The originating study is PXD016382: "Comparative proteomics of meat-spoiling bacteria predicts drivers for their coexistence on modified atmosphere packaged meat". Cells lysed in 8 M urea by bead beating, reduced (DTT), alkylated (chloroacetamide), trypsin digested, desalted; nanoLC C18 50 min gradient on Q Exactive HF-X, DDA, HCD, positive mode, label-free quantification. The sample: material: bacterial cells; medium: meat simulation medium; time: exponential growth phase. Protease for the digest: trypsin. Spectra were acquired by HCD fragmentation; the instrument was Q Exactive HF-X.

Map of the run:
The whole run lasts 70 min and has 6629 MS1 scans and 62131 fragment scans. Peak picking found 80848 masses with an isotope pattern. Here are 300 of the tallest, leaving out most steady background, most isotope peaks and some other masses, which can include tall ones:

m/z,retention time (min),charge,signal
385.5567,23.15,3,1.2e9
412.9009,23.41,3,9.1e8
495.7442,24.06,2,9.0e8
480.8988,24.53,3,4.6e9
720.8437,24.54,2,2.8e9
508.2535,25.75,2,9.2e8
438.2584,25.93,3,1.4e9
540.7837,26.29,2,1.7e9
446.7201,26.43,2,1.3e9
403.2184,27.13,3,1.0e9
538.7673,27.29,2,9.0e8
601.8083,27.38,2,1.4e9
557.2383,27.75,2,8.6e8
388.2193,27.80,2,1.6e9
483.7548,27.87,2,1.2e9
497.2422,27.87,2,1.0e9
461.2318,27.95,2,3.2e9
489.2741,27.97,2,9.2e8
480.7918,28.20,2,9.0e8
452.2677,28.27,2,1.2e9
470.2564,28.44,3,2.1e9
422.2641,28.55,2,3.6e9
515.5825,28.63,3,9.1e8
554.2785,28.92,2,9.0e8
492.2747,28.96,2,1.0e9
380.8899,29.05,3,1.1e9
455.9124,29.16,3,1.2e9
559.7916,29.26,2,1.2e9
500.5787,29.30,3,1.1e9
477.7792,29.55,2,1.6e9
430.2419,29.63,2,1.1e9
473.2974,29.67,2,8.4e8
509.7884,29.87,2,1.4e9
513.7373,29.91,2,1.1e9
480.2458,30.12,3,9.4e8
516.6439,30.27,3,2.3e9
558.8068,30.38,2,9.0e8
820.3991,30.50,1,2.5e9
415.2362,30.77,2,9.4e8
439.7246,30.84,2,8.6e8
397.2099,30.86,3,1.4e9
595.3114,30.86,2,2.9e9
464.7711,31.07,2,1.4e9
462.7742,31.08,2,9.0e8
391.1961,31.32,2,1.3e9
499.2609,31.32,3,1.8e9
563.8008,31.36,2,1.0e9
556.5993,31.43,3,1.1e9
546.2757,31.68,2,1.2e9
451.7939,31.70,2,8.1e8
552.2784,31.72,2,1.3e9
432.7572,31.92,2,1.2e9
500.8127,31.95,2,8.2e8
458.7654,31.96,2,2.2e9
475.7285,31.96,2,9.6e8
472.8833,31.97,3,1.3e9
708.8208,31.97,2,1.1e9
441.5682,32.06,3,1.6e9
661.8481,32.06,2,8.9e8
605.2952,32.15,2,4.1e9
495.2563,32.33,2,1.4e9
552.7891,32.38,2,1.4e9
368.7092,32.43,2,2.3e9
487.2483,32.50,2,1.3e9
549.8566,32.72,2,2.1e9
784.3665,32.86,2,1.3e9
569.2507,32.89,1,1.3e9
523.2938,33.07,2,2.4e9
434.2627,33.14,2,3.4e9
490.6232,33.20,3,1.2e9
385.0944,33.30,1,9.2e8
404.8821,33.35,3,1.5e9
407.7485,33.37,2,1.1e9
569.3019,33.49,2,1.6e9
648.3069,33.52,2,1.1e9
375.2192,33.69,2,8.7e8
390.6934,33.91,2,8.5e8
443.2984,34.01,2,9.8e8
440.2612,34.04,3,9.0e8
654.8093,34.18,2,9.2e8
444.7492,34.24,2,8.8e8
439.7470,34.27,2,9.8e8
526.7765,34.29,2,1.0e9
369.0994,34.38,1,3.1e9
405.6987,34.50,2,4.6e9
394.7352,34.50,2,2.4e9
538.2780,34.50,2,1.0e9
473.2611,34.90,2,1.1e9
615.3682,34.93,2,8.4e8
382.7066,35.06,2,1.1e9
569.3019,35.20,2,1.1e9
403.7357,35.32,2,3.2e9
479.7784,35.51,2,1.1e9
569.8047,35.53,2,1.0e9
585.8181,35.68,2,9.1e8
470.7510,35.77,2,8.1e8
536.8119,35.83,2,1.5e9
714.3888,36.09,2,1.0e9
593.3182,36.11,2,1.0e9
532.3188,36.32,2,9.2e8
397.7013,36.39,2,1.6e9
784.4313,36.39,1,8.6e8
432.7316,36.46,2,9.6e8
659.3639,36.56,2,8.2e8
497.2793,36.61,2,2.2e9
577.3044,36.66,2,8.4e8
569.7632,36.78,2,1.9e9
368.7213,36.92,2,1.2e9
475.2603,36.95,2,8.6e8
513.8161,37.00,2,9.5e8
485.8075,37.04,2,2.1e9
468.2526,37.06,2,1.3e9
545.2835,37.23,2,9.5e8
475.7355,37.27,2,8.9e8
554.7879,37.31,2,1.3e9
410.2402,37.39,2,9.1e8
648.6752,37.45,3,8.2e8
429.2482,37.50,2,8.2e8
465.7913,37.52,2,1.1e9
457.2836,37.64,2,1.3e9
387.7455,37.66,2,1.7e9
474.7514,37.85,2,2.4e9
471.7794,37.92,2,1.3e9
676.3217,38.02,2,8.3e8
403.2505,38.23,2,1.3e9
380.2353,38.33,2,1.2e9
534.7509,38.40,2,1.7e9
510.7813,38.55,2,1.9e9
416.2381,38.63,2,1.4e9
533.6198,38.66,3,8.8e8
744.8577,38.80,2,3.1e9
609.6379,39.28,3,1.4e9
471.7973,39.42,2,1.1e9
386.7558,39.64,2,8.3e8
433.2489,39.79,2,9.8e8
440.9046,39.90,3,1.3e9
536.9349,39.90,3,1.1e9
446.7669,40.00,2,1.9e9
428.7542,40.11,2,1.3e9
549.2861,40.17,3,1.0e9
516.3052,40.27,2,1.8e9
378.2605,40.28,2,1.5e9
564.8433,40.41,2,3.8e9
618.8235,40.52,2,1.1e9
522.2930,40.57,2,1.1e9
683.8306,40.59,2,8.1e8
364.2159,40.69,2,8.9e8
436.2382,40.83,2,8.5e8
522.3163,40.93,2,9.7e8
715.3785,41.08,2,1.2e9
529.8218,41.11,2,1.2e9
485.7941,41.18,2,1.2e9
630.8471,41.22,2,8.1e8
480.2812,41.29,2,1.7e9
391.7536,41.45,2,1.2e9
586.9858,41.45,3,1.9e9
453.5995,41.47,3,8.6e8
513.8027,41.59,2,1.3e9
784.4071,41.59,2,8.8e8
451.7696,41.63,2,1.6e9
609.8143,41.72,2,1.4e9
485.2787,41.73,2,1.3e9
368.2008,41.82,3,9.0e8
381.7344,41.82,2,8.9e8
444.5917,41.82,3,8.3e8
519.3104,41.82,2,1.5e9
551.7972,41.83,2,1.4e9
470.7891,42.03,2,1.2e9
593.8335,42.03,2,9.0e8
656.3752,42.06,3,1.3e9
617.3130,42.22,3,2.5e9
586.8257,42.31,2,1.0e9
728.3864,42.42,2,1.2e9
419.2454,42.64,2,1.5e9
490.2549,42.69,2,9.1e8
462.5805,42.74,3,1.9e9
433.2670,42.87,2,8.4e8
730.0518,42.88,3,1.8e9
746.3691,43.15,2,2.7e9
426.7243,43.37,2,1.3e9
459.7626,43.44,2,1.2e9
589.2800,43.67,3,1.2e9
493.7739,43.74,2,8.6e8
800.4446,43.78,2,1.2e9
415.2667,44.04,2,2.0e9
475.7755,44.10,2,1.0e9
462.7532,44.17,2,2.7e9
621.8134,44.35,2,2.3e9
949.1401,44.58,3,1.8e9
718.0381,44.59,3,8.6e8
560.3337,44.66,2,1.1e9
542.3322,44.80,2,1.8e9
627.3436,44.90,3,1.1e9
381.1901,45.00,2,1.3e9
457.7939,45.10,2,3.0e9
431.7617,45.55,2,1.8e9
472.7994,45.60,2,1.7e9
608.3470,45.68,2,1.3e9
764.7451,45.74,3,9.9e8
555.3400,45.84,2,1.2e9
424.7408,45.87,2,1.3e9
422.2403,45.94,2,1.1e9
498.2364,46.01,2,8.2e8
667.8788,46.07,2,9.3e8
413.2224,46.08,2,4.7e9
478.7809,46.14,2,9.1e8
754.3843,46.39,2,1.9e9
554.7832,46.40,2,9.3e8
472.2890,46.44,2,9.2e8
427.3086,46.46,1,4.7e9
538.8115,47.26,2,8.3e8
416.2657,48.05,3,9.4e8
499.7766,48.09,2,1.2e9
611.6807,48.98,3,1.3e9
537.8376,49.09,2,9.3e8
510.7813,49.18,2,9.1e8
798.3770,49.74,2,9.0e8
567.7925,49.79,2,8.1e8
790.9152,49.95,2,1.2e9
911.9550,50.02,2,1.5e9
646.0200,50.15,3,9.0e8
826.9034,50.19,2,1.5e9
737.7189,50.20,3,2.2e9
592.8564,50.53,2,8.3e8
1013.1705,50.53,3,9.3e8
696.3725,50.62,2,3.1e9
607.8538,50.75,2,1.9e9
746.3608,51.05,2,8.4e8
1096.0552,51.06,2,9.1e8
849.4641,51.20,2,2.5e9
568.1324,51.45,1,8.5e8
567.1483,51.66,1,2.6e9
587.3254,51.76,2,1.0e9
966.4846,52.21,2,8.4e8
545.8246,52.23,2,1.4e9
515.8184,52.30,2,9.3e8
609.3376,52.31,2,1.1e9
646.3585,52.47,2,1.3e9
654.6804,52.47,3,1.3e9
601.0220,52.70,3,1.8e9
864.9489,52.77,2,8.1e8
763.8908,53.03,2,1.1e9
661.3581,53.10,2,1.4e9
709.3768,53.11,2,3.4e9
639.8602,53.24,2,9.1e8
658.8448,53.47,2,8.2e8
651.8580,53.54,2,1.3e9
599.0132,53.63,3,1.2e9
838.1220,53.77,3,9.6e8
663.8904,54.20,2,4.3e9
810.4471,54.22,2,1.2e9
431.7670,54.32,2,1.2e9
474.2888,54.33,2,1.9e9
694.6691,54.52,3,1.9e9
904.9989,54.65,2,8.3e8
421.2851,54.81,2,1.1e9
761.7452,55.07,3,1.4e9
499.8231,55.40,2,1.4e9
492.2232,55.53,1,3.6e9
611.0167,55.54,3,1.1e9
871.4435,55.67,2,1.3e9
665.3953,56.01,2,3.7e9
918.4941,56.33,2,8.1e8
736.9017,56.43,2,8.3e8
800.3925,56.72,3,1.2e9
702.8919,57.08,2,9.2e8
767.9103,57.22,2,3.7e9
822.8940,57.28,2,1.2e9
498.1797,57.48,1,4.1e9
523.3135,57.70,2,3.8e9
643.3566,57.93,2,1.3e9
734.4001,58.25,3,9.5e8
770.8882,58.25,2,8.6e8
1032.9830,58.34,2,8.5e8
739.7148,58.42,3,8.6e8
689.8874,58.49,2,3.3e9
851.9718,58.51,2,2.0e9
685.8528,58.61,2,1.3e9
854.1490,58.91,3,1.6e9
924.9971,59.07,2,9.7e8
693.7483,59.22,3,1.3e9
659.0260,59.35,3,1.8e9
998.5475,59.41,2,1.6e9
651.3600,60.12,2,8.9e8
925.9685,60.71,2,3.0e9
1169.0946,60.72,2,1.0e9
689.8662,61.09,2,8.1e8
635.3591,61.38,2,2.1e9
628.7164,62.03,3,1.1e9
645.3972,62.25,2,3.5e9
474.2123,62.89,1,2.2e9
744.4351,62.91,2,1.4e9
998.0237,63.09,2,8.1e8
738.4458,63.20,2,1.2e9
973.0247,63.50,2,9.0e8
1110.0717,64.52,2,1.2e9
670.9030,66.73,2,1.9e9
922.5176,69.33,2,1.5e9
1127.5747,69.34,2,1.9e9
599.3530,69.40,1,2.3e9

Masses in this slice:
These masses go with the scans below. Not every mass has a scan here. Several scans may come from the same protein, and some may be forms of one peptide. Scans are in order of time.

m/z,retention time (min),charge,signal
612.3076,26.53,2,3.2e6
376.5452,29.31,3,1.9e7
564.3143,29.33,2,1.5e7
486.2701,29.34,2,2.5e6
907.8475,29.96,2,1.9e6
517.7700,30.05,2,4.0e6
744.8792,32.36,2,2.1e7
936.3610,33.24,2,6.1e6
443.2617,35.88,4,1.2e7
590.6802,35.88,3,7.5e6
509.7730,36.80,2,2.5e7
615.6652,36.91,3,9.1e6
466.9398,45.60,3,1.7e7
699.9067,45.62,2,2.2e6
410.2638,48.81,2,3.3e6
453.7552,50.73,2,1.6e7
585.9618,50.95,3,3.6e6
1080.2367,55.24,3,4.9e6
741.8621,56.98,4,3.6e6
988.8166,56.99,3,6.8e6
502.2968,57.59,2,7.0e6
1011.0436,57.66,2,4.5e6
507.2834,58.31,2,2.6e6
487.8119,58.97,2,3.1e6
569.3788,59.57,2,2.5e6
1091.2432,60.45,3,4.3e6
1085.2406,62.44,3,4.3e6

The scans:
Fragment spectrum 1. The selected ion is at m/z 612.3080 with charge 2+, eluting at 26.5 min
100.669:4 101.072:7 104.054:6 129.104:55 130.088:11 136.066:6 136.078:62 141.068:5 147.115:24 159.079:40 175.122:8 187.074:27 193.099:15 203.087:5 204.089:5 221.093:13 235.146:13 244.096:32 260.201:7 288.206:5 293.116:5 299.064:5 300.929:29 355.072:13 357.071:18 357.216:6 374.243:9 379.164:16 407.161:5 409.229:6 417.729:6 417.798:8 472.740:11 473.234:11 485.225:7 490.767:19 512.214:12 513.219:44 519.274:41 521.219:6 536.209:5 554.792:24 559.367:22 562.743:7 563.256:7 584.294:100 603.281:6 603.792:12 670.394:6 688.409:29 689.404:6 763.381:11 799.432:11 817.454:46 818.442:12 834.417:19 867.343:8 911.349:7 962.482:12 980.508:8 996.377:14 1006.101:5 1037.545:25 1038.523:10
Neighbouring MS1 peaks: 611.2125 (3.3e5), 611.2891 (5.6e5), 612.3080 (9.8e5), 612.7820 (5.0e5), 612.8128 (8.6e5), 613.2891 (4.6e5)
Labelled peaks:
y1	147.115
y2	260.201
y3	374.243
y5	559.367
y6	688.409
y7	817.454
y7²⁺	409.229
y8	980.508
y8²⁺	490.767
y9	1037.545
y9²⁺	519.274
y10²⁺	554.792
b2	187.074
b3	244.096
b4	407.161
b5	536.209
y1-H2O	129.104
y1-NH3	130.088
y3-NH3	357.216
y6-H2O	670.394
y7-H2O	799.432
a2	159.079
a4	379.164
prec-NH3²⁺	603.792
int. GY-CO	193.099
int. GY	221.093
int. YE	293.116
immonium Y	136.078
Match: DAGYEEGKNLK
Probability correct: 0.99
From: ABC transporter substrate-binding protein (RAK27_06780, A0AAW9JSW3)

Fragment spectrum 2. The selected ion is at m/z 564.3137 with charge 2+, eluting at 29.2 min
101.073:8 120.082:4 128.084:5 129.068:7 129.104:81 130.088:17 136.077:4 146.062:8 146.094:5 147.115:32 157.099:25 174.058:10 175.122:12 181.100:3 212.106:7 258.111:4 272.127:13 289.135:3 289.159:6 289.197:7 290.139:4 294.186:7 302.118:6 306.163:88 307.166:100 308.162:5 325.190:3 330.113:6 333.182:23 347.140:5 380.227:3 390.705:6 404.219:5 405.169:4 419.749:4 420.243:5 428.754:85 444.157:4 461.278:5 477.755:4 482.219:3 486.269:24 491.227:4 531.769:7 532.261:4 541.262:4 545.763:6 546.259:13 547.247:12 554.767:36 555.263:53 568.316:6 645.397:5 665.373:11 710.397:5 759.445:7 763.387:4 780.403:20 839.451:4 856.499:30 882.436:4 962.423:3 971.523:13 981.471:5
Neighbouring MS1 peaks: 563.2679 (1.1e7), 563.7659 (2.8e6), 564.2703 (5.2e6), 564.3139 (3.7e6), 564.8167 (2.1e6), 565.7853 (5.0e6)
Labelled peaks:
y1	147.115
y4	404.219
y6	645.397
y7	759.445
y7²⁺	380.227
y8	856.499
y8²⁺	428.754
y9	971.523
y9²⁺	486.269
b2	157.099
b3	272.127
y1-NH3	130.088
y8-H2O²⁺	419.749
y8-NH3²⁺	420.243
y9-NH3²⁺	477.755
a2	129.104
int. DAA	258.111
int. PNL	325.190
int. PNLKD	568.316
Match: GVDPNLKDAAK
Probability correct: 0.99
From: ABC transporter permease (RAK27_17095, A0AAW9JXR7)

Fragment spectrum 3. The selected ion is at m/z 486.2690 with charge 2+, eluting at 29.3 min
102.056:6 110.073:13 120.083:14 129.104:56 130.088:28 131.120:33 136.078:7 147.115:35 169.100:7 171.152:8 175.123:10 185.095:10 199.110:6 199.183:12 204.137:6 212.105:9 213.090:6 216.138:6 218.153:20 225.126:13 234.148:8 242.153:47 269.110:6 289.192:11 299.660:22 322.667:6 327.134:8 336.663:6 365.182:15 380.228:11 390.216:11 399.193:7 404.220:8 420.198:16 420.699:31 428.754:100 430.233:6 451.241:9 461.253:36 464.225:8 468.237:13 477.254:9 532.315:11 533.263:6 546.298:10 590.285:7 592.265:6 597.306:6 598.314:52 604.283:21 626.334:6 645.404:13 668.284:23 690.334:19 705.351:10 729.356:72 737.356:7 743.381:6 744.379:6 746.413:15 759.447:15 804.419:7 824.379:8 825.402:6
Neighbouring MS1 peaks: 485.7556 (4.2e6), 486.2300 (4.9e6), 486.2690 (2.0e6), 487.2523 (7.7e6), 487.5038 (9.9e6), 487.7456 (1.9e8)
Compared with scan 2, the neutral mass is about 156.09 Da lighter. The two peak together, so the shorter may have broken off the longer in the ion source. The peaks in common include scan 2's y1, y4, y6, y7, y7²⁺ and y8²⁺.
Labelled peaks:
y1	147.115
y2	218.153
y3	289.192
y4	404.220
y5	532.315
y6	645.404
y7	759.447
y7²⁺	380.228
y8²⁺	428.754
b2	213.090
b3	327.134
y1-H2O	129.104
y1-NH3	130.088
b7-NH3	737.356
a2	185.095
Match: DPNLKDAAK
Probability correct: 0.99
From: ABC transporter permease (RAK27_17095, A0AAW9JXR7)

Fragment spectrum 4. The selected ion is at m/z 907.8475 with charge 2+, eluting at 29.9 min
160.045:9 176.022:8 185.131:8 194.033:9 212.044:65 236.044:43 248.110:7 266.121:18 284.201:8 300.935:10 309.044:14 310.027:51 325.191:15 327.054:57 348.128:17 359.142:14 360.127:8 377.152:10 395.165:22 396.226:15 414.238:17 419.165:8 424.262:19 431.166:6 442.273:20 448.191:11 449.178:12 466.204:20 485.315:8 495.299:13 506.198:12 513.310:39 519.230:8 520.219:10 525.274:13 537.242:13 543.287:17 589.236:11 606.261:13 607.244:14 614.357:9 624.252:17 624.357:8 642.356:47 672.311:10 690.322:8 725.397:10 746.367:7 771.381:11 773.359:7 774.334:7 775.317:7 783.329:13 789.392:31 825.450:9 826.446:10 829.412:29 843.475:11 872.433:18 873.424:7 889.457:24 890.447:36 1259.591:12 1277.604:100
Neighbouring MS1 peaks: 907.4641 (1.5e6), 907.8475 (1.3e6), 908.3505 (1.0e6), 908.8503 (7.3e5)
Labelled peaks: none made
Match: not identified

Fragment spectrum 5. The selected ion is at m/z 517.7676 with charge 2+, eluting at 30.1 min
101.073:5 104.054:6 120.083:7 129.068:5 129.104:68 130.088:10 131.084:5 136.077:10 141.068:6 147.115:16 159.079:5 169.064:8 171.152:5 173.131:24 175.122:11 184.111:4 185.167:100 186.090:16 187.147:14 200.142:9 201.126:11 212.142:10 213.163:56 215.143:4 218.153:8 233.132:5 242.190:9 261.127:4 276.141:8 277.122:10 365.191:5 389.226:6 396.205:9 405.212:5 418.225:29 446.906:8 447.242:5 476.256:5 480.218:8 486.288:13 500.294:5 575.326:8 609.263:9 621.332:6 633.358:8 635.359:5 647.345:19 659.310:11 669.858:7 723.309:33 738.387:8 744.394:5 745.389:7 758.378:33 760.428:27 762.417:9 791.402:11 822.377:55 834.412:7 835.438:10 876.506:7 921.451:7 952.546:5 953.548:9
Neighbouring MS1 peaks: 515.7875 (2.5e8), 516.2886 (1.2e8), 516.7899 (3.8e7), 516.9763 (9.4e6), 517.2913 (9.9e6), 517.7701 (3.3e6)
Labelled peaks:
y1	147.115
y2	218.153
y3	365.191
y4	480.218
y5	609.263
y6	723.309
y7	822.377
y8	921.451
b2	213.163
y1-H2O	129.104
y1-NH3	130.088
y2-H2O	200.142
y2-NH3	201.126
y6-CH4SO	659.310
y7-CH4SO	758.378
a2	185.167
immonium M	104.054
Match: LVVNEDM[Oxidation]AK
Probability correct: 0.90
From: ABC transporter substrate-binding protein (RAK27_06780, A0AAW9JSW3)

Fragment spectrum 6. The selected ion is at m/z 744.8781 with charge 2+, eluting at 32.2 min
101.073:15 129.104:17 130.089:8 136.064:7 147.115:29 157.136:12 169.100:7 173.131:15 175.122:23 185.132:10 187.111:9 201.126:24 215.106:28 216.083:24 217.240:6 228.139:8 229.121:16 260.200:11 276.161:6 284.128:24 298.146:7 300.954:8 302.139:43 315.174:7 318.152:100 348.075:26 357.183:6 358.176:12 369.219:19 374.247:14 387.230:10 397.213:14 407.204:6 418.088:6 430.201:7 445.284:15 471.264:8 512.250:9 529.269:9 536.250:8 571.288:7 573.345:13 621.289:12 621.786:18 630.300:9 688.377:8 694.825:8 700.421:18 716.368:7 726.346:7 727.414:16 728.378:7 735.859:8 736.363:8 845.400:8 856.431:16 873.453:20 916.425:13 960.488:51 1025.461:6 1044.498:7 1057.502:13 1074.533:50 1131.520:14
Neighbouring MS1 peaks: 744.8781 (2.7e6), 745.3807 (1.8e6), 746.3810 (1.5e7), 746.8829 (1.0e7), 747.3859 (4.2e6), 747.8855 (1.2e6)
Labelled peaks:
y1	147.115
y2	260.200
y3	374.247
y4	445.284
y5	573.345
y6	688.377
y8	873.453
y9	960.488
y10	1074.533
b2	215.106
b3	302.139
b5	529.269
y1-H2O	129.104
y1-NH3	130.089
y8-NH3	856.431
y10-NH3	1057.502
b3-H2O	284.128
b4-H2O	397.213
b7-H2O	726.346
a2	187.111
prec-NH3²⁺	736.363
int. SLN	315.174
int. DSLN	430.201
immonium Q	101.073
Match: VDSLNSQGDQANLK
Probability correct: 0.99
From: ABC transporter substrate-binding protein (RAK27_06780, A0AAW9JSW3)

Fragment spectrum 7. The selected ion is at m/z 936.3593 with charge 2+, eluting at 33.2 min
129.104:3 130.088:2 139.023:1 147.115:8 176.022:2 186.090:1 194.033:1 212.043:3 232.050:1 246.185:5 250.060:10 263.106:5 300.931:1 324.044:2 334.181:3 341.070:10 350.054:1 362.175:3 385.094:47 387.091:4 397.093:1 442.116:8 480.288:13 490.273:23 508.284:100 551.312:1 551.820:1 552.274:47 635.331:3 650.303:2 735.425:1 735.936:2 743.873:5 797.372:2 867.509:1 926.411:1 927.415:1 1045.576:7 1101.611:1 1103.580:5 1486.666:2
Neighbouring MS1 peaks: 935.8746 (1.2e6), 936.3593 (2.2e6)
Labelled peaks: none made
Match: no reliable match

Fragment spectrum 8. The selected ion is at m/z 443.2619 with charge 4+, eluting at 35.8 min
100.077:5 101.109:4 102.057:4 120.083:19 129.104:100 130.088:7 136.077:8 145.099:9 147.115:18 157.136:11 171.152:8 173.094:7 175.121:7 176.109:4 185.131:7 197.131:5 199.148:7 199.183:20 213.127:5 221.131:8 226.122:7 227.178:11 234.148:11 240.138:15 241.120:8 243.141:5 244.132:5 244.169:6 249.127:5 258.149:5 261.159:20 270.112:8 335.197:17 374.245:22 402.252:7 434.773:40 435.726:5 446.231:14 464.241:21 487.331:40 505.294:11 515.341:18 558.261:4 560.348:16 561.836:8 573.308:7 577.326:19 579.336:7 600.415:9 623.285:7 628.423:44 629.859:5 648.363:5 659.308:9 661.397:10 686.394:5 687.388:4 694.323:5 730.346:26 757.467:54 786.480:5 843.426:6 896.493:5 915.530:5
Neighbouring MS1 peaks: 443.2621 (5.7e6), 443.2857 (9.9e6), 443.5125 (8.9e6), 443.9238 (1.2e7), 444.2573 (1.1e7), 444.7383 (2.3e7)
Labelled peaks:
y1	147.115
y2	234.148
y3	335.197
y4	464.241
y5	577.326
y6	648.363
b2	227.178
b10²⁺	505.294
b11²⁺	561.836
y1-H2O	129.104
y1-NH3	130.088
y4-H2O	446.231
a2	199.183
immonium K	101.109
immonium E	102.057
Match: ILKGEAKPGDLAIETSK
Probability correct: 0.99
From: ABC transporter substrate-binding protein (RAK27_06780, A0AAW9JSW3)

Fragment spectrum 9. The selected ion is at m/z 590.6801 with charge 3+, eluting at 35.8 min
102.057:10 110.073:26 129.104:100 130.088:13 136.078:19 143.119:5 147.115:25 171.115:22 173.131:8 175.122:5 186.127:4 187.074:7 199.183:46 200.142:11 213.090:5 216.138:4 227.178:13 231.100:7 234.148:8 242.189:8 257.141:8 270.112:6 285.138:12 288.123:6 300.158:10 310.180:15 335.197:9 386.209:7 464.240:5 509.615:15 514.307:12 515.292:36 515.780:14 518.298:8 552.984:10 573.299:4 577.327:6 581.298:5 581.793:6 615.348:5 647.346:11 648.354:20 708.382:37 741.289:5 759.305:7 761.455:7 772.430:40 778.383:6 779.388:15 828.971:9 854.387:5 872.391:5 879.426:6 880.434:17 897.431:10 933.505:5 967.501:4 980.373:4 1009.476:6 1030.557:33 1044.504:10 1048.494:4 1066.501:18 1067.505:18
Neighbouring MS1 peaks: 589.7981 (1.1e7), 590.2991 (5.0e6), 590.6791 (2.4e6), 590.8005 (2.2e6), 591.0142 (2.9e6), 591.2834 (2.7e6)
The same neutral mass as scan 8, at another charge and at about the same time. Recurring here: that scan's b2, y1, y2, y3, y4 and y5.
Labelled peaks:
y1	147.115
y2	234.148
y3	335.197
y4	464.240
y5	577.327
y7	761.455
y9	933.505
y10	1030.557
y10²⁺	515.780
y12²⁺	615.348
y14²⁺	708.382
y15²⁺	772.430
y15³⁺	515.292
y16²⁺	828.971
y16³⁺	552.984
b2	227.178
y1-H2O	129.104
y1-NH3	130.088
y2-H2O	216.138
a2	199.183
int. PGD	270.112
int. KGEA	386.209
immonium E	102.057
Match: ILKGEAKPGDLAIETSK
Probability correct: 0.99
From: ABC transporter substrate-binding protein (RAK27_06780, A0AAW9JSW3)
Likely interfering peptide: LGETMESNGLK, 2+, precursor 589.80. Ions: b2 171.115, b3 300.158, y5 518.298, y6 647.346, y7 778.383

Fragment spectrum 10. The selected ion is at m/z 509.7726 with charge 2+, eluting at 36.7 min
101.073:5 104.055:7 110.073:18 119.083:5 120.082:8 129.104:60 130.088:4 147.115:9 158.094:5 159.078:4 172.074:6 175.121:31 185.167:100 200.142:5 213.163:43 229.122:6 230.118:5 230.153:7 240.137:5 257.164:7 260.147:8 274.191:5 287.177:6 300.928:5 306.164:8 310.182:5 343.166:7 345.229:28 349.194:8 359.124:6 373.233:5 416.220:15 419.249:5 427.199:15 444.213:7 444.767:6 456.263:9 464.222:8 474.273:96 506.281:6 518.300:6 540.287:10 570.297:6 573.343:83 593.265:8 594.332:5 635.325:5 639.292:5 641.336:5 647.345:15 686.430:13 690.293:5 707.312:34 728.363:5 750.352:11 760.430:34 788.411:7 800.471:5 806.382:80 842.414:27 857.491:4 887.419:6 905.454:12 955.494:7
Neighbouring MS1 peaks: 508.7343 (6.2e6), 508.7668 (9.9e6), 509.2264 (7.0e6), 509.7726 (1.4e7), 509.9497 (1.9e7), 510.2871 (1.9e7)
Relative to scan 5, this peptide measures about 15.99 Da lighter. Shared peaks include scan 5's b2 and y1. Moved by the same mass: scan 5's y3 to 349.194, y4 to 464.222, y5 to 593.265, y6 to 707.312, y7 to 806.382.
Labelled peaks:
y1	147.115
y3	349.194
y4	464.222
y5	593.265
y6	707.312
y7	806.382
y8	905.454
b2	213.163
y1-H2O	129.104
y1-NH3	130.088
y2-H2O	200.142
a2	185.167
int. VNE	343.166
int. NED	359.124
immonium M	104.055
Match: LVVNEDMAK
Probability correct: 0.99
From: ABC transporter substrate-binding protein (RAK27_06780, A0AAW9JSW3)
Likely interfering peptide: TKGEPGTGNIVEAVR, 3+, precursor 509.95. Ions: y1 175.121, b2 230.153, y2 274.191, b3 287.177, y3 345.229, b4 416.220, y4 474.273, b6 570.297, y5 573.343, y6 686.430, b8 728.363, y7 800.471, b9 842.414, y8 857.491, b10 955.494

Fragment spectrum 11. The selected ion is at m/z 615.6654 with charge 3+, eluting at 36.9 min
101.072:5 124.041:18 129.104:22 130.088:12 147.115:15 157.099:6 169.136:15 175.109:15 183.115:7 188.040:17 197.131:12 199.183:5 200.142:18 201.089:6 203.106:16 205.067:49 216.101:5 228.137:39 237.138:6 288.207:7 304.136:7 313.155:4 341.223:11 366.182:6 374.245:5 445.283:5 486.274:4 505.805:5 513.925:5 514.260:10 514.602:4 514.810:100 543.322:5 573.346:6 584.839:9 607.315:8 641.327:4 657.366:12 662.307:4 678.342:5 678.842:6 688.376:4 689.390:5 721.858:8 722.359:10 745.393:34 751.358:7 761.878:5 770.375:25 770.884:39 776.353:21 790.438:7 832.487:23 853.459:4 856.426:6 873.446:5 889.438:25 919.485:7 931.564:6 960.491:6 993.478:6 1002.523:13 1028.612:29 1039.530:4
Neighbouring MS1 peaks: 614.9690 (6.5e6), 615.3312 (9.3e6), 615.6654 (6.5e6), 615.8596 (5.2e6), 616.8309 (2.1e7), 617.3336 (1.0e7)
Labelled peaks:
y1	147.115
y3	374.245
y4	445.283
y5	573.346
y6	688.376
y7	745.393
y9	960.491
b2	228.137
b6	657.366
y1-H2O	129.104
y1-NH3	130.088
y8-NH3	856.426
a2	200.142
immonium Q	101.072
Match: NLKVDSLNSQGDQANLK as its M+1 isotope
Probability correct: 0.99
From: ABC transporter substrate-binding protein (RAK27_06780, A0AAW9JSW3)

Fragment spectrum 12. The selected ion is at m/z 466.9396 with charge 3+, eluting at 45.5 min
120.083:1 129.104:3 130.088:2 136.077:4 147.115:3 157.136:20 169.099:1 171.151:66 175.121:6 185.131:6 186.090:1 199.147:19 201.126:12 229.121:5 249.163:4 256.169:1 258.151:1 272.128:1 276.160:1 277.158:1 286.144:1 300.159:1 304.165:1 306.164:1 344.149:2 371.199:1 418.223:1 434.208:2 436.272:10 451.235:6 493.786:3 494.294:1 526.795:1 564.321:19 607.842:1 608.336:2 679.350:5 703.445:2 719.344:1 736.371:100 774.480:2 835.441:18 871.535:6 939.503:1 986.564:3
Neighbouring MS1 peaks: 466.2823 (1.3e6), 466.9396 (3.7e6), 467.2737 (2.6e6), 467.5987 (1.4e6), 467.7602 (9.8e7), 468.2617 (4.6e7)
Labelled peaks:
y1	147.115
y2	276.160
y6	703.445
y7	774.480
y8	871.535
y8²⁺	436.272
y9	986.564
y9²⁺	493.786
y11²⁺	607.842
b2	185.131
b3	300.159
y1-H2O	129.104
y1-NH3	130.088
y2-H2O	258.151
a2	157.136
Match: ALDIDPASIKVEK
Probability correct: 0.99
From: ABC transporter substrate-binding protein (RAK27_06780, A0AAW9JSW3)
Likely interfering peptide: VVGDIFER, 2+, precursor 467.76. Ions: y1 175.121, b2 199.147, b3 256.169, y2 304.165, b4 371.199, y3 451.235, y4 564.321, y5 679.350, y6 736.371, y7 835.441

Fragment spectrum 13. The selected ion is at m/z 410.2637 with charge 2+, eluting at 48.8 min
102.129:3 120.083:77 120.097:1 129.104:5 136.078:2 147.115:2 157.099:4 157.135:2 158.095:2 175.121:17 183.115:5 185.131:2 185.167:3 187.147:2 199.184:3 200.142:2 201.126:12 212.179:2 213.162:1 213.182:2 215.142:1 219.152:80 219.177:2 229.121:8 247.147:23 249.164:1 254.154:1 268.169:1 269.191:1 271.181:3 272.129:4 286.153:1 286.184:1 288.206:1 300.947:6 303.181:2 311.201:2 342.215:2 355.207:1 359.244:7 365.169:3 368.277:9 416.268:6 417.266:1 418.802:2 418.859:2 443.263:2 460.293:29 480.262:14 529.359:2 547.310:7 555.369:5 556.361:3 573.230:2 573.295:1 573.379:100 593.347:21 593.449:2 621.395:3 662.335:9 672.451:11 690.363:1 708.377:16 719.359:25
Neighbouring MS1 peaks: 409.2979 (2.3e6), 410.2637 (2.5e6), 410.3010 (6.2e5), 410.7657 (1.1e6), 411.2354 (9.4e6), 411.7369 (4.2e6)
Labelled peaks:
y1	175.121
y2	288.206
y3	359.244
y4	460.293
y5	573.379
y6	672.451
b2	247.147
y1-NH3	158.095
y2-NH3	271.181
y3-NH3	342.215
y5-H2O	555.369
a2	219.152
int. AI-CO	157.135
int. AI	185.131
int. VL-CO	185.167
int. LT-CO	187.147
int. VL	213.162
int. LT	215.142
immonium F	120.083
Match: FVLTAIR
Probability correct: 0.99
From: Phosphonate ABC transporter, permease protein PhnE (phnE, A0AAW9K4Y4)

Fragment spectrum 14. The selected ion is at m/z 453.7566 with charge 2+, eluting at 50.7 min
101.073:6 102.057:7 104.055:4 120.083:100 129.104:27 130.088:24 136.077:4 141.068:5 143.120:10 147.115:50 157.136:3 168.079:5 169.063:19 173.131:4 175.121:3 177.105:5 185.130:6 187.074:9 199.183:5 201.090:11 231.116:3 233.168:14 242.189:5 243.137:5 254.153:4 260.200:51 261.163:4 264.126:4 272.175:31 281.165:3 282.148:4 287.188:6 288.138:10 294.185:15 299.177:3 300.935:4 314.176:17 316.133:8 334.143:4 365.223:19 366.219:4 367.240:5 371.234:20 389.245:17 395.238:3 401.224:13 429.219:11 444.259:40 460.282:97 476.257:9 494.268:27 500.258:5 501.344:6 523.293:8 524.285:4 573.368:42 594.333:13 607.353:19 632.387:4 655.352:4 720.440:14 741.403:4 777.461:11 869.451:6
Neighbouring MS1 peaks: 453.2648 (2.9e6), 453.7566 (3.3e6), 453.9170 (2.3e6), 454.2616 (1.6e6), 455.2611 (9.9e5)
Labelled peaks:
y1	147.115
y2	260.200
y3	389.245
y4	460.282
y5	573.368
y5²⁺	287.188
y6	720.440
y7	777.461
b2	187.074
b3	334.143
y1-H2O	129.104
y1-NH3	130.088
y2-H2O	242.189
y3-H2O	371.234
b2-H2O	169.063
b3-H2O	316.133
b4-H2O	429.219
b5-H2O	500.258
a1	102.057
int. LA-CO	157.136
int. LA	185.130
int. AE	201.090
int. FL-CO	233.168
int. EL	243.137
int. FL	261.163
int. LAE	314.176
immonium F	120.083
Match: EGFLAELK
Probability correct: 0.99
From: ABC transporter substrate-binding protein (RAK27_06780, A0AAW9JSW3)

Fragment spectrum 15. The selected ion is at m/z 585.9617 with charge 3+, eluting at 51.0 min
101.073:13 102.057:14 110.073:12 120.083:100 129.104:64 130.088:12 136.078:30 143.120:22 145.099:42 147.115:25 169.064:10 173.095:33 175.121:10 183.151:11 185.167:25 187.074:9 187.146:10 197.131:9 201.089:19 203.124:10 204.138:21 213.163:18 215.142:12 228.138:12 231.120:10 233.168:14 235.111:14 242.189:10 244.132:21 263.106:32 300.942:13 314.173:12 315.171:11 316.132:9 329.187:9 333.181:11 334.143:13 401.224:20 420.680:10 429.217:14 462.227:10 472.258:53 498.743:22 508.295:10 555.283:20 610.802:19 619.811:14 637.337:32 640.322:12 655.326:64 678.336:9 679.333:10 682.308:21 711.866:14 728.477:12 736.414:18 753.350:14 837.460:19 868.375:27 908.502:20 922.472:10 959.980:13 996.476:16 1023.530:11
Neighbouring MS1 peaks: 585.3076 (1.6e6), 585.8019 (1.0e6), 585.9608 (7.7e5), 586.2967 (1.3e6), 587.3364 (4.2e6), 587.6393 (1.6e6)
Relative to scan 14, this peptide measures about 849.36 Da heavier. The peaks in common include scan 14's b2, b3 and y1. Shifted by that mass, divided by the ion's charge: scan 14's y5²⁺ to 711.866 (y13²⁺ here).
Labelled peaks:
y1	147.115
y2	204.138
y3	333.181
y4	462.227
y6	682.308
y7	753.350
y8	868.375
y9	996.476
y9²⁺	498.743
y10²⁺	555.283
y11²⁺	619.811
y12²⁺	655.326
y13²⁺	711.866
b2	187.074
b3	334.143
y1-H2O	129.104
y1-NH3	130.088
y3-H2O	315.171
y11-H2O²⁺	610.802
b2-H2O	169.064
b3-H2O	316.132
b4-H2O	429.217
a1	102.057
int. AE-CO	173.095
int. AE	201.089
int. LK	242.189
int. KD	244.132
int. LAE	314.173
immonium F	120.083
immonium Y	136.078
Match: EGFLAELKDAGYEEGK
Probability correct: 0.99
From: ABC transporter substrate-binding protein (RAK27_06780, A0AAW9JSW3)
Likely interfering peptide: FDATVEVAYR, 2+, precursor 585.80. Ions: y1 175.121, b2 263.106, y4 508.295, y5 637.337, y7 837.460, y9 1023.530

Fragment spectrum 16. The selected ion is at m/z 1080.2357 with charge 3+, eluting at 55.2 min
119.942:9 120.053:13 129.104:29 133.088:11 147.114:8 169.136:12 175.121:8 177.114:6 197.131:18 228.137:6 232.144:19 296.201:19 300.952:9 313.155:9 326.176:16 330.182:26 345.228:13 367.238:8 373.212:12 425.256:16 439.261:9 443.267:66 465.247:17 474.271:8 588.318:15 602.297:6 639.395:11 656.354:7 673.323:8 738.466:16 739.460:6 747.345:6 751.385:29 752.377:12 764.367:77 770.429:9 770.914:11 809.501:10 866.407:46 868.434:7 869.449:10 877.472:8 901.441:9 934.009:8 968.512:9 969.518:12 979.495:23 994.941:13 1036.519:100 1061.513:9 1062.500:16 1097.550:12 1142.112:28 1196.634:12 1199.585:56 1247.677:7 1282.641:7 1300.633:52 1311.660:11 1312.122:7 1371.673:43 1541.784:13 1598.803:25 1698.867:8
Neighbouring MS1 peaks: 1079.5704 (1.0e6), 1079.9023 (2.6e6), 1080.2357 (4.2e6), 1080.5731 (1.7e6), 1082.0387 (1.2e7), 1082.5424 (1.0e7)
Labelled peaks:
y1	175.121
y2	232.144
y3	345.228
y4	474.271
y5	588.318
y6	751.385
y7	866.407
y8	979.495
y9	1036.519
y10	1199.585
y11	1300.633
y12	1371.673
y14	1541.784
y15	1598.803
b3	330.182
b4	443.267
b6	639.395
b7	738.466
b8	809.501
b13²⁺	656.354
b3-NH3	313.155
b4-H2O	425.256
int. PV-CO	169.136
int. PV	197.131
int. QV	228.137
int. PVV	296.201
int. PVVA	367.238
Match: SNKIPVVAGSTEQVEVGGLATYGIDYNELGR as its M+2 isotope
Probability correct: 0.50
Runners-up: SNKIPVVAGSTEQ[Deamidated]VEVGGLATYGIDYNELGR as its M+1 isotope, probability 0.45
The extra dalton could be deamidation or an isotope peak.
From: ABC transporter substrate-binding protein (RAK27_06780, A0AAW9JSW3)

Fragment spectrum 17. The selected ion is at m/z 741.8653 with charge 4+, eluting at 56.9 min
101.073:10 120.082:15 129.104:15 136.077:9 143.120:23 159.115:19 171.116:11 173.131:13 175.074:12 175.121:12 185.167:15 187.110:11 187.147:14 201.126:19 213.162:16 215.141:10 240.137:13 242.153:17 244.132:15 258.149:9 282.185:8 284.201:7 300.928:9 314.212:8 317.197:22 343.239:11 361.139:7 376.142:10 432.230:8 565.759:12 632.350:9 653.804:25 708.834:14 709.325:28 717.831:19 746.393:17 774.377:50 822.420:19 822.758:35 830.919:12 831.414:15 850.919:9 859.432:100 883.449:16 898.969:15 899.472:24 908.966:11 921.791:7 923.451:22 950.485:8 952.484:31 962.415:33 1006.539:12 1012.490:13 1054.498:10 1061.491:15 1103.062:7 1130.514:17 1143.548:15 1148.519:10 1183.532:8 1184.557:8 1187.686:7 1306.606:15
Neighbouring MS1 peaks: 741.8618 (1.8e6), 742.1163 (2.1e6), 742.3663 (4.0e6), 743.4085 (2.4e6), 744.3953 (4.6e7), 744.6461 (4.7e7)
Labelled peaks:
y1	175.121
y3	317.197
y4	432.230
y6	632.350
y7	746.393
y8	883.449
y9	1012.490
y10	1143.548
y11	1306.606
y11²⁺	653.804
y12²⁺	717.831
y13²⁺	774.377
y14²⁺	830.919
y15²⁺	859.432
y16²⁺	908.966
y17²⁺	952.484
y27³⁺	950.485
b4	361.139
b10	962.415
b11	1061.491
b12	1148.519
y12-H2O²⁺	708.834
y12-NH3²⁺	709.325
y15-NH3²⁺	850.919
b12-H2O	1130.514
b12-H2O²⁺	565.759
a2	175.074
int. AV-CO	143.120
int. VS-CO	159.115
int. AV	171.116
int. SL-CO	173.131
int. VS	187.110
int. SL	201.126
int. AVS-H2O	240.137
int. LQ	242.153
int. DK	244.132
int. AVS	258.149
int. GIL	284.201
immonium Q	101.073
immonium Y	136.077
y14²⁺+i	831.414
Match: DSGTATDKDAVSVGILQYMEHNSLDAAR
Probability correct: 0.99
From: ABC transporter substrate-binding protein (RAK27_06780, A0AAW9JSW3)

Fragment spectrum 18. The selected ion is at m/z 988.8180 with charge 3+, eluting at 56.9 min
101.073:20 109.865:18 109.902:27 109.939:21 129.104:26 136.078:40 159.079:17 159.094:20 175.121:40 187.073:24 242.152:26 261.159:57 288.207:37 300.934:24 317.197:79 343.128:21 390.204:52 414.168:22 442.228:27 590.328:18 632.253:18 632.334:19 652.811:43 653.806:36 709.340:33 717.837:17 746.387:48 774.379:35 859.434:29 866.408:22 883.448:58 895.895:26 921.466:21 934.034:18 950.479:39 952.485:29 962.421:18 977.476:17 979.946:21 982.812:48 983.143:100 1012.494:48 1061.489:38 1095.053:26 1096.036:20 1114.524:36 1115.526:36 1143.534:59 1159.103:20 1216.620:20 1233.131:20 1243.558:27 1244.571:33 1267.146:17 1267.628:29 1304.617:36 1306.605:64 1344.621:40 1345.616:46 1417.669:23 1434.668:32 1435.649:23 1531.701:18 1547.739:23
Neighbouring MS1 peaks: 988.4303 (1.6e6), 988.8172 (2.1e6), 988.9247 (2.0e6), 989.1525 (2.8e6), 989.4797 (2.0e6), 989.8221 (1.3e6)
The same neutral mass as scan 17, in a different charge state and at about the same time. Recurring here: scan 17's y10, y11, y11²⁺, y12²⁺, y13²⁺, y15²⁺, y17²⁺ and y27³⁺.
Labelled peaks:
y1	175.121
y3	317.197
y7	746.387
y8	883.448
y8²⁺	442.228
y9	1012.494
y10	1143.534
y11	1306.605
y11²⁺	653.806
y12	1434.668
y12²⁺	717.837
y13	1547.739
y13²⁺	774.379
y15²⁺	859.434
y17²⁺	952.485
y20²⁺	1095.053
y21²⁺	1159.103
y22²⁺	1216.620
y23²⁺	1267.146
y26³⁺	921.466
y27³⁺	950.479
b10	962.421
b11	1061.489
b14	1304.617
b14²⁺	652.811
b4-H2O	343.128
b5-H2O	414.168
prec-H2O³⁺	982.812
prec-NH3³⁺	983.143
int. GT	159.079
int. DA	187.073
int. LQ	242.152
immonium Q	101.073
immonium Y	136.078
Match: DSGTATDKDAVSVGILQYMEHNSLDAAR
Probability correct: 0.99
From: ABC transporter substrate-binding protein (RAK27_06780, A0AAW9JSW3)

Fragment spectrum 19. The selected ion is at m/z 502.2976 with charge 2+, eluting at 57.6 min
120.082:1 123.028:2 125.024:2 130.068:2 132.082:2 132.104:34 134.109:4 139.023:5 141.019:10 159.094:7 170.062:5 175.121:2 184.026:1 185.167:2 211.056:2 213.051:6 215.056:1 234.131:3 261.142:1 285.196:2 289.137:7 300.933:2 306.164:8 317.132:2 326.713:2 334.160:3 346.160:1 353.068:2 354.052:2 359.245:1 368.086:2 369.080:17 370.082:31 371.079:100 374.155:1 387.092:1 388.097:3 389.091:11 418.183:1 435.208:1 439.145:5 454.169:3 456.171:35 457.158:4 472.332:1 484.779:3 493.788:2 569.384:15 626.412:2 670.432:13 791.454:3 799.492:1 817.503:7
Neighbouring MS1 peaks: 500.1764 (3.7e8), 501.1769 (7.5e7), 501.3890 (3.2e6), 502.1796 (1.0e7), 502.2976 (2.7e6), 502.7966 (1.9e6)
Labelled peaks:
y1	175.121
y3	359.245
y4	472.332
y5	569.384
y5²⁺	285.196
y6	670.432
y7	817.503
b2	334.160
b3	435.208
y6-H2O²⁺	326.713
y7-H2O	799.492
a2	306.164
prec-NH3²⁺	493.788
immonium F	120.082
immonium W	159.094
Match: WFTPLALR
Probability correct: 0.99
From: ABC transporter permease (RAK27_17095, A0AAW9JXR7)

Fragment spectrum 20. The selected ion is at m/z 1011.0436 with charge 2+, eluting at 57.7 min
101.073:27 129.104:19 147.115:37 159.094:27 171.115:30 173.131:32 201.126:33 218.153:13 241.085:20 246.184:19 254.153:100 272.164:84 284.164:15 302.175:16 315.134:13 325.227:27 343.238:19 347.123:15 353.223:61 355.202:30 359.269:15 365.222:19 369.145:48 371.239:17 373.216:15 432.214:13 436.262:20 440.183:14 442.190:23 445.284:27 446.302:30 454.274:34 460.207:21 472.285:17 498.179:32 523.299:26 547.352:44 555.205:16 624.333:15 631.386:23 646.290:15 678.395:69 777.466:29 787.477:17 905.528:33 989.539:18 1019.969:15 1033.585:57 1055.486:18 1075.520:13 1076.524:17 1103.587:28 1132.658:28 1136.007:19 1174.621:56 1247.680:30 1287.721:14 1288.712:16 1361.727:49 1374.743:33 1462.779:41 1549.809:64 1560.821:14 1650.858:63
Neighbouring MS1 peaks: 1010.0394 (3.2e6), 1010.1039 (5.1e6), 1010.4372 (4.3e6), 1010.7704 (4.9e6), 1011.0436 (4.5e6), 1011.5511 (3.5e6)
Labelled peaks:
y1	147.115
y2	246.184
y3	359.269
y4	446.302
y5	547.352
y6	678.395
y7	777.466
y8	905.528
y9	1033.585
y10	1132.658
y11	1247.680
y12	1361.727
y13	1462.779
y14	1549.809
y15	1650.858
b2	171.115
b3	272.164
b4	371.239
b5	472.285
y1-H2O	129.104
b3-H2O	254.153
b4-H2O	353.223
b5-H2O	454.274
a4	343.238
int. TV-CO	173.131
int. TV	201.126
int. TVT-H2O	284.164
int. TVT	302.175
int. ATVT	373.216
immonium Q	101.073
Match: VATVTSTNDVQQVMTSLVK
Probability correct: 0.99
From: ABC transporter substrate-binding protein (RAK27_06780, A0AAW9JSW3)

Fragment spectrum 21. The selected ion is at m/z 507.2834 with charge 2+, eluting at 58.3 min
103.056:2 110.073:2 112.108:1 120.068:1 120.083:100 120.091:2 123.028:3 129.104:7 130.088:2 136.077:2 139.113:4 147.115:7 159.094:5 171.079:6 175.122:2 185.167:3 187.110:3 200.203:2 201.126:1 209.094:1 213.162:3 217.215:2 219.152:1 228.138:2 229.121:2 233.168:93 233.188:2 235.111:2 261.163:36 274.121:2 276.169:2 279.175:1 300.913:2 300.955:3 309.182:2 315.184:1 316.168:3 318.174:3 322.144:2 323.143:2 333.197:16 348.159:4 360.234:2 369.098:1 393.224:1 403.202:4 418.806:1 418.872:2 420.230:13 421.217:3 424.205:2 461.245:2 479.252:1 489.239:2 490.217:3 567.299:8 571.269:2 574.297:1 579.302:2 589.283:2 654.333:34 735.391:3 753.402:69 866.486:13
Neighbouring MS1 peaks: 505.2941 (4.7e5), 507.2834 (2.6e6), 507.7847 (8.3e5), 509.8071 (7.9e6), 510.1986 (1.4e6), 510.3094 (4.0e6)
Labelled peaks:
y1	147.115
y2	333.197
y3	420.230
y4	567.299
y5	654.333
y6	753.402
y7	866.486
b2	261.163
b3	360.234
y1-H2O	129.104
y1-NH3	130.088
y2-H2O	315.184
y2-NH3	316.168
y3-NH3	403.202
y6-H2O	735.391
a2	233.168
int. LV-CO	185.167
int. VS	187.110
int. LV	213.162
int. SF	235.111
int. SW	274.121
int. SFS	322.144
immonium F	120.083
immonium W	159.094
Match: FLVSFSWK
Probability correct: 0.99
From: Post-transcriptional regulator (RAK27_06365, A0AAW9K083)

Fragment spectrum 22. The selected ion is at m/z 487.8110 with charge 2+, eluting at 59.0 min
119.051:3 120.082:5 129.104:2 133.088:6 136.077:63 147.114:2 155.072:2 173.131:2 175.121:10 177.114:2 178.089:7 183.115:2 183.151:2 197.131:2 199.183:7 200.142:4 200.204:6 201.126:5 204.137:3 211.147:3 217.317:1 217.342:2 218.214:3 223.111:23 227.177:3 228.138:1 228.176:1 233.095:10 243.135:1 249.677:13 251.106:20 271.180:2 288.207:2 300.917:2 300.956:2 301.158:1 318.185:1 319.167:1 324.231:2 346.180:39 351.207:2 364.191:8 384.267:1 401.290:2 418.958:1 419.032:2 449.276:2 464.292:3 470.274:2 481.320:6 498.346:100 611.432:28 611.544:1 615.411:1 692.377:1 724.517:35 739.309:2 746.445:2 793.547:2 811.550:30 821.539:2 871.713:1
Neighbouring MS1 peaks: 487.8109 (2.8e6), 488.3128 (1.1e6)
Labelled peaks:
y1	175.121
y2	288.207
y3	401.290
y4	498.346
y4²⁺	249.677
y5	611.432
y6	724.517
y7	811.550
b2	251.106
b3	364.191
y2-NH3	271.180
y3-NH3	384.267
y4-NH3	481.320
y7-H2O	793.547
b2-H2O	233.095
b3-H2O	346.180
a2	223.111
int. SL-CO	173.131
int. SL-H2O	183.115
int. LP-CO	183.151
int. LL-CO	199.183
int. SL	201.126
int. LP	211.147
int. LL	227.177
int. LLP	324.231
immonium Y	136.077
Match: YSLLPILR
Probability correct: 0.99
From: ABC transporter permease (RAK27_17095, A0AAW9JXR7)

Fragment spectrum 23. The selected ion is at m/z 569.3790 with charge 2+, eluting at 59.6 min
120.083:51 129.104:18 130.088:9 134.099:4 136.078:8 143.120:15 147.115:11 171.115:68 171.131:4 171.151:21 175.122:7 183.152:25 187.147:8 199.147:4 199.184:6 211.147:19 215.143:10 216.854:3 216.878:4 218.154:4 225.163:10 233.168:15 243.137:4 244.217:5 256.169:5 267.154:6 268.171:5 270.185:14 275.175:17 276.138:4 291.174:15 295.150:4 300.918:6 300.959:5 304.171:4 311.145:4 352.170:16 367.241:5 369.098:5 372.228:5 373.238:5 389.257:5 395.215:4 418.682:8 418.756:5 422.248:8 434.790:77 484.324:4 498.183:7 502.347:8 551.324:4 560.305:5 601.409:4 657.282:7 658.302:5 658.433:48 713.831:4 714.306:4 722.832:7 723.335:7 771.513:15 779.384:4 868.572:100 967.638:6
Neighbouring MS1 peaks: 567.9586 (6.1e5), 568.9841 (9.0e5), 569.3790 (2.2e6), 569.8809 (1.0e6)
Labelled peaks:
y1	175.122
y3	389.257
y4	502.347
y5	601.409
y6	658.433
y7	771.513
y8	868.572
y8²⁺	434.790
y9	967.638
y9²⁺	484.324
b2	171.115
b3	270.185
b4	367.241
y3-NH3	372.228
a2	143.120
int. PL-CO	183.152
int. LT-CO	187.147
int. PL	211.147
int. LT	215.143
int. AVP	268.171
Match: VAVPLGVLLTR
Probability correct: 0.99
From: ABC transporter permease (RAK27_17095, A0AAW9JXR7)

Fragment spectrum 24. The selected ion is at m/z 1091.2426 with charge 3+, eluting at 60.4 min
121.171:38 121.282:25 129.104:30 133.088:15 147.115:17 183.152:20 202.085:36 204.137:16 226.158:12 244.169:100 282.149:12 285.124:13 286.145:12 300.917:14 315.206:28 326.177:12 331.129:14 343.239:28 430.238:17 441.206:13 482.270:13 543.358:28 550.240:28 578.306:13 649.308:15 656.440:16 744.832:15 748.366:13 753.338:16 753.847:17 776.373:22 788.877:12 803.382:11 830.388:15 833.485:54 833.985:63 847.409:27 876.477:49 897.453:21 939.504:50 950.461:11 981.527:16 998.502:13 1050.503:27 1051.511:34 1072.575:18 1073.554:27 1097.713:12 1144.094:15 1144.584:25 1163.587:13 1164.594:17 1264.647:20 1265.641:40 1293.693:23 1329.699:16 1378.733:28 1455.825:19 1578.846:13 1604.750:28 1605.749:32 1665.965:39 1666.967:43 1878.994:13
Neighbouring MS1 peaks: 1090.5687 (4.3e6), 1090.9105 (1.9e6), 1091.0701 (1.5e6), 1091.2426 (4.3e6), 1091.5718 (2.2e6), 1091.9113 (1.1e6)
Labelled peaks:
y1	147.115
y2	244.169
y3	343.239
y5	543.358
y6	656.440
y10	1097.713
y13	1455.825
y15	1665.965
y15²⁺	833.485
b2	202.085
b3	331.129
b9	897.453
b10	998.502
b15²⁺	753.338
b16	1604.750
y1-H2O	129.104
y2-H2O	226.158
b15-NH3²⁺	744.832
int. PID	326.177
int. PIDD	441.206
b15²⁺+i	753.847
y15²⁺+i	833.985
b16+i	1605.749
y15+i	1666.967
Match: SNEKPGGNITGTSDM[Oxidation]VPIDDQTNLLLSIVPK as its M+2 isotope
Probability correct: 0.90
From: ABC transporter substrate-binding protein (RAK27_06780, A0AAW9JSW3)

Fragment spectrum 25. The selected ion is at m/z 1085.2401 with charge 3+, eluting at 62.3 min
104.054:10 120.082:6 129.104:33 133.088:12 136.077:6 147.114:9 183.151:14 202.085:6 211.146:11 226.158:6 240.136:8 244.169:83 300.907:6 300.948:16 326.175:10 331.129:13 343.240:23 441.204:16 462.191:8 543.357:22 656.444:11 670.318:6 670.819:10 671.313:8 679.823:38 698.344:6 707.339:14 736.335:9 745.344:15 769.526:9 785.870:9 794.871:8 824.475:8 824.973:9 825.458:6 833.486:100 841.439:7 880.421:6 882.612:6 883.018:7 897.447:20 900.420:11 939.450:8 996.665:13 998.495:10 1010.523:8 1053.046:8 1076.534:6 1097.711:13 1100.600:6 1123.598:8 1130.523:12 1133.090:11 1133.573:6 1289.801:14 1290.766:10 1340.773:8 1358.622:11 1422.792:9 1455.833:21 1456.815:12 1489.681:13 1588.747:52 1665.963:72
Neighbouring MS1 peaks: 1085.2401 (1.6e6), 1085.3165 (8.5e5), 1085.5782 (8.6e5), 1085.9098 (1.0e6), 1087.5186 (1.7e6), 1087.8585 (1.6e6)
Labelled peaks:
y1	147.114
y2	244.169
y3	343.240
y5	543.357
y6	656.444
y7	769.526
y8	882.612
y9	996.665
y10	1097.711
y12	1340.773
y13	1455.833
y15	1665.963
y15²⁺	833.486
y16²⁺	883.018
b2	202.085
b3	331.129
b7	670.318
b9	897.447
b10	998.495
b14	1358.622
b14²⁺	679.823
b15	1489.681
b15²⁺	745.344
b16	1588.747
b16²⁺	794.871
y1-H2O	129.104
y2-H2O	226.158
y15-H2O²⁺	824.475
y15-NH3²⁺	824.973
b9-NH3	880.421
b14-H2O²⁺	670.819
b14-NH3²⁺	671.313
b15-H2O²⁺	736.335
b16-H2O²⁺	785.870
int. PI-CO	183.151
int. PI	211.146
int. PID	326.175
int. PIDD	441.204
immonium M	104.054
Match: SNEKPGGNITGTSDMVPIDDQTNLLLSIVPK
Probability correct: 0.99
From: ABC transporter substrate-binding protein (RAK27_06780, A0AAW9JSW3)

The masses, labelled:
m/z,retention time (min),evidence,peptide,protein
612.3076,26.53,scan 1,DAGYEEGKNLK,ABC transporter substrate-binding protein (A0AAW9JSW3)
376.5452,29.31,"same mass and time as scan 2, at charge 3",GVDPNLKDAAK,ABC transporter permease (A0AAW9JXR7)
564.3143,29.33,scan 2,GVDPNLKDAAK,ABC transporter permease (A0AAW9JXR7)
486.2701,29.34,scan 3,DPNLKDAAK,ABC transporter permease (A0AAW9JXR7)
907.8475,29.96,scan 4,no label,-
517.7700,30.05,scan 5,LVVNEDM[Oxidation]AK,ABC transporter substrate-binding protein (A0AAW9JSW3)
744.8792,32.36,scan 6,VDSLNSQGDQANLK,ABC transporter substrate-binding protein (A0AAW9JSW3)
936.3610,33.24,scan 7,no label,-
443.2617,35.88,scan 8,ILKGEAKPGDLAIETSK,ABC transporter substrate-binding protein (A0AAW9JSW3)
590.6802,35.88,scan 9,ILKGEAKPGDLAIETSK,ABC transporter substrate-binding protein (A0AAW9JSW3)
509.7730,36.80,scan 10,LVVNEDMAK,ABC transporter substrate-binding protein (A0AAW9JSW3)
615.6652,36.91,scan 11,NLKVDSLNSQGDQANLK as its M+1 isotope,ABC transporter substrate-binding protein (A0AAW9JSW3)
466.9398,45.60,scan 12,ALDIDPASIKVEK,ABC transporter substrate-binding protein (A0AAW9JSW3)
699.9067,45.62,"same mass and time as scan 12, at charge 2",ALDIDPASIKVEK,ABC transporter substrate-binding protein (A0AAW9JSW3)
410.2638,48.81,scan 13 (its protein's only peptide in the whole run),FVLTAIR,phnE (rests on one peptide)
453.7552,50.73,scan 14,EGFLAELK,ABC transporter substrate-binding protein (A0AAW9JSW3)
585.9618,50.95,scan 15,EGFLAELKDAGYEEGK,ABC transporter substrate-binding protein (A0AAW9JSW3)
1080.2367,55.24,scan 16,SNKIPVVAGSTEQVEVGGLATYGIDYNELGR as its M+2 isotope (uncertain),ABC transporter substrate-binding protein (A0AAW9JSW3)
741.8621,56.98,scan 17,DSGTATDKDAVSVGILQYMEHNSLDAAR,ABC transporter substrate-binding protein (A0AAW9JSW3)
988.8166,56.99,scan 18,DSGTATDKDAVSVGILQYMEHNSLDAAR,ABC transporter substrate-binding protein (A0AAW9JSW3)
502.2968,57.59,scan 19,WFTPLALR,ABC transporter permease (A0AAW9JXR7)
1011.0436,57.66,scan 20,VATVTSTNDVQQVMTSLVK,ABC transporter substrate-binding protein (A0AAW9JSW3)
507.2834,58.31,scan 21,FLVSFSWK,Post-transcriptional regulator (A0AAW9K083)
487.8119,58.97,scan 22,YSLLPILR,ABC transporter permease (A0AAW9JXR7)
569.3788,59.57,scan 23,VAVPLGVLLTR,ABC transporter permease (A0AAW9JXR7)
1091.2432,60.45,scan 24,SNEKPGGNITGTSDM[Oxidation]VPIDDQTNLLLSIVPK as its M+2 isotope,ABC transporter substrate-binding protein (A0AAW9JSW3)
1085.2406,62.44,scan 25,SNEKPGGNITGTSDMVPIDDQTNLLLSIVPK,ABC transporter substrate-binding protein (A0AAW9JSW3)

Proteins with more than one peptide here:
- Scans 1, 5, 6, 8, 9, 10, 11, 12, 14, 15, 16, 17, 18, 20, 24 and 25: 12 peptides of ABC transporter substrate-binding protein (RAK27_06780, A0AAW9JSW3). These scans cover residues 32-92, 142-172, 207-225, 251-281, 290-306 and 310-331 of its 331 residues.
- Scans 2, 3, 19, 22 and 23: 5 peptides of ABC transporter permease (RAK27_17095, A0AAW9JXR7). These scans cover residues 33-43, 88-95, 103-113 and 201-208 of its 211 residues.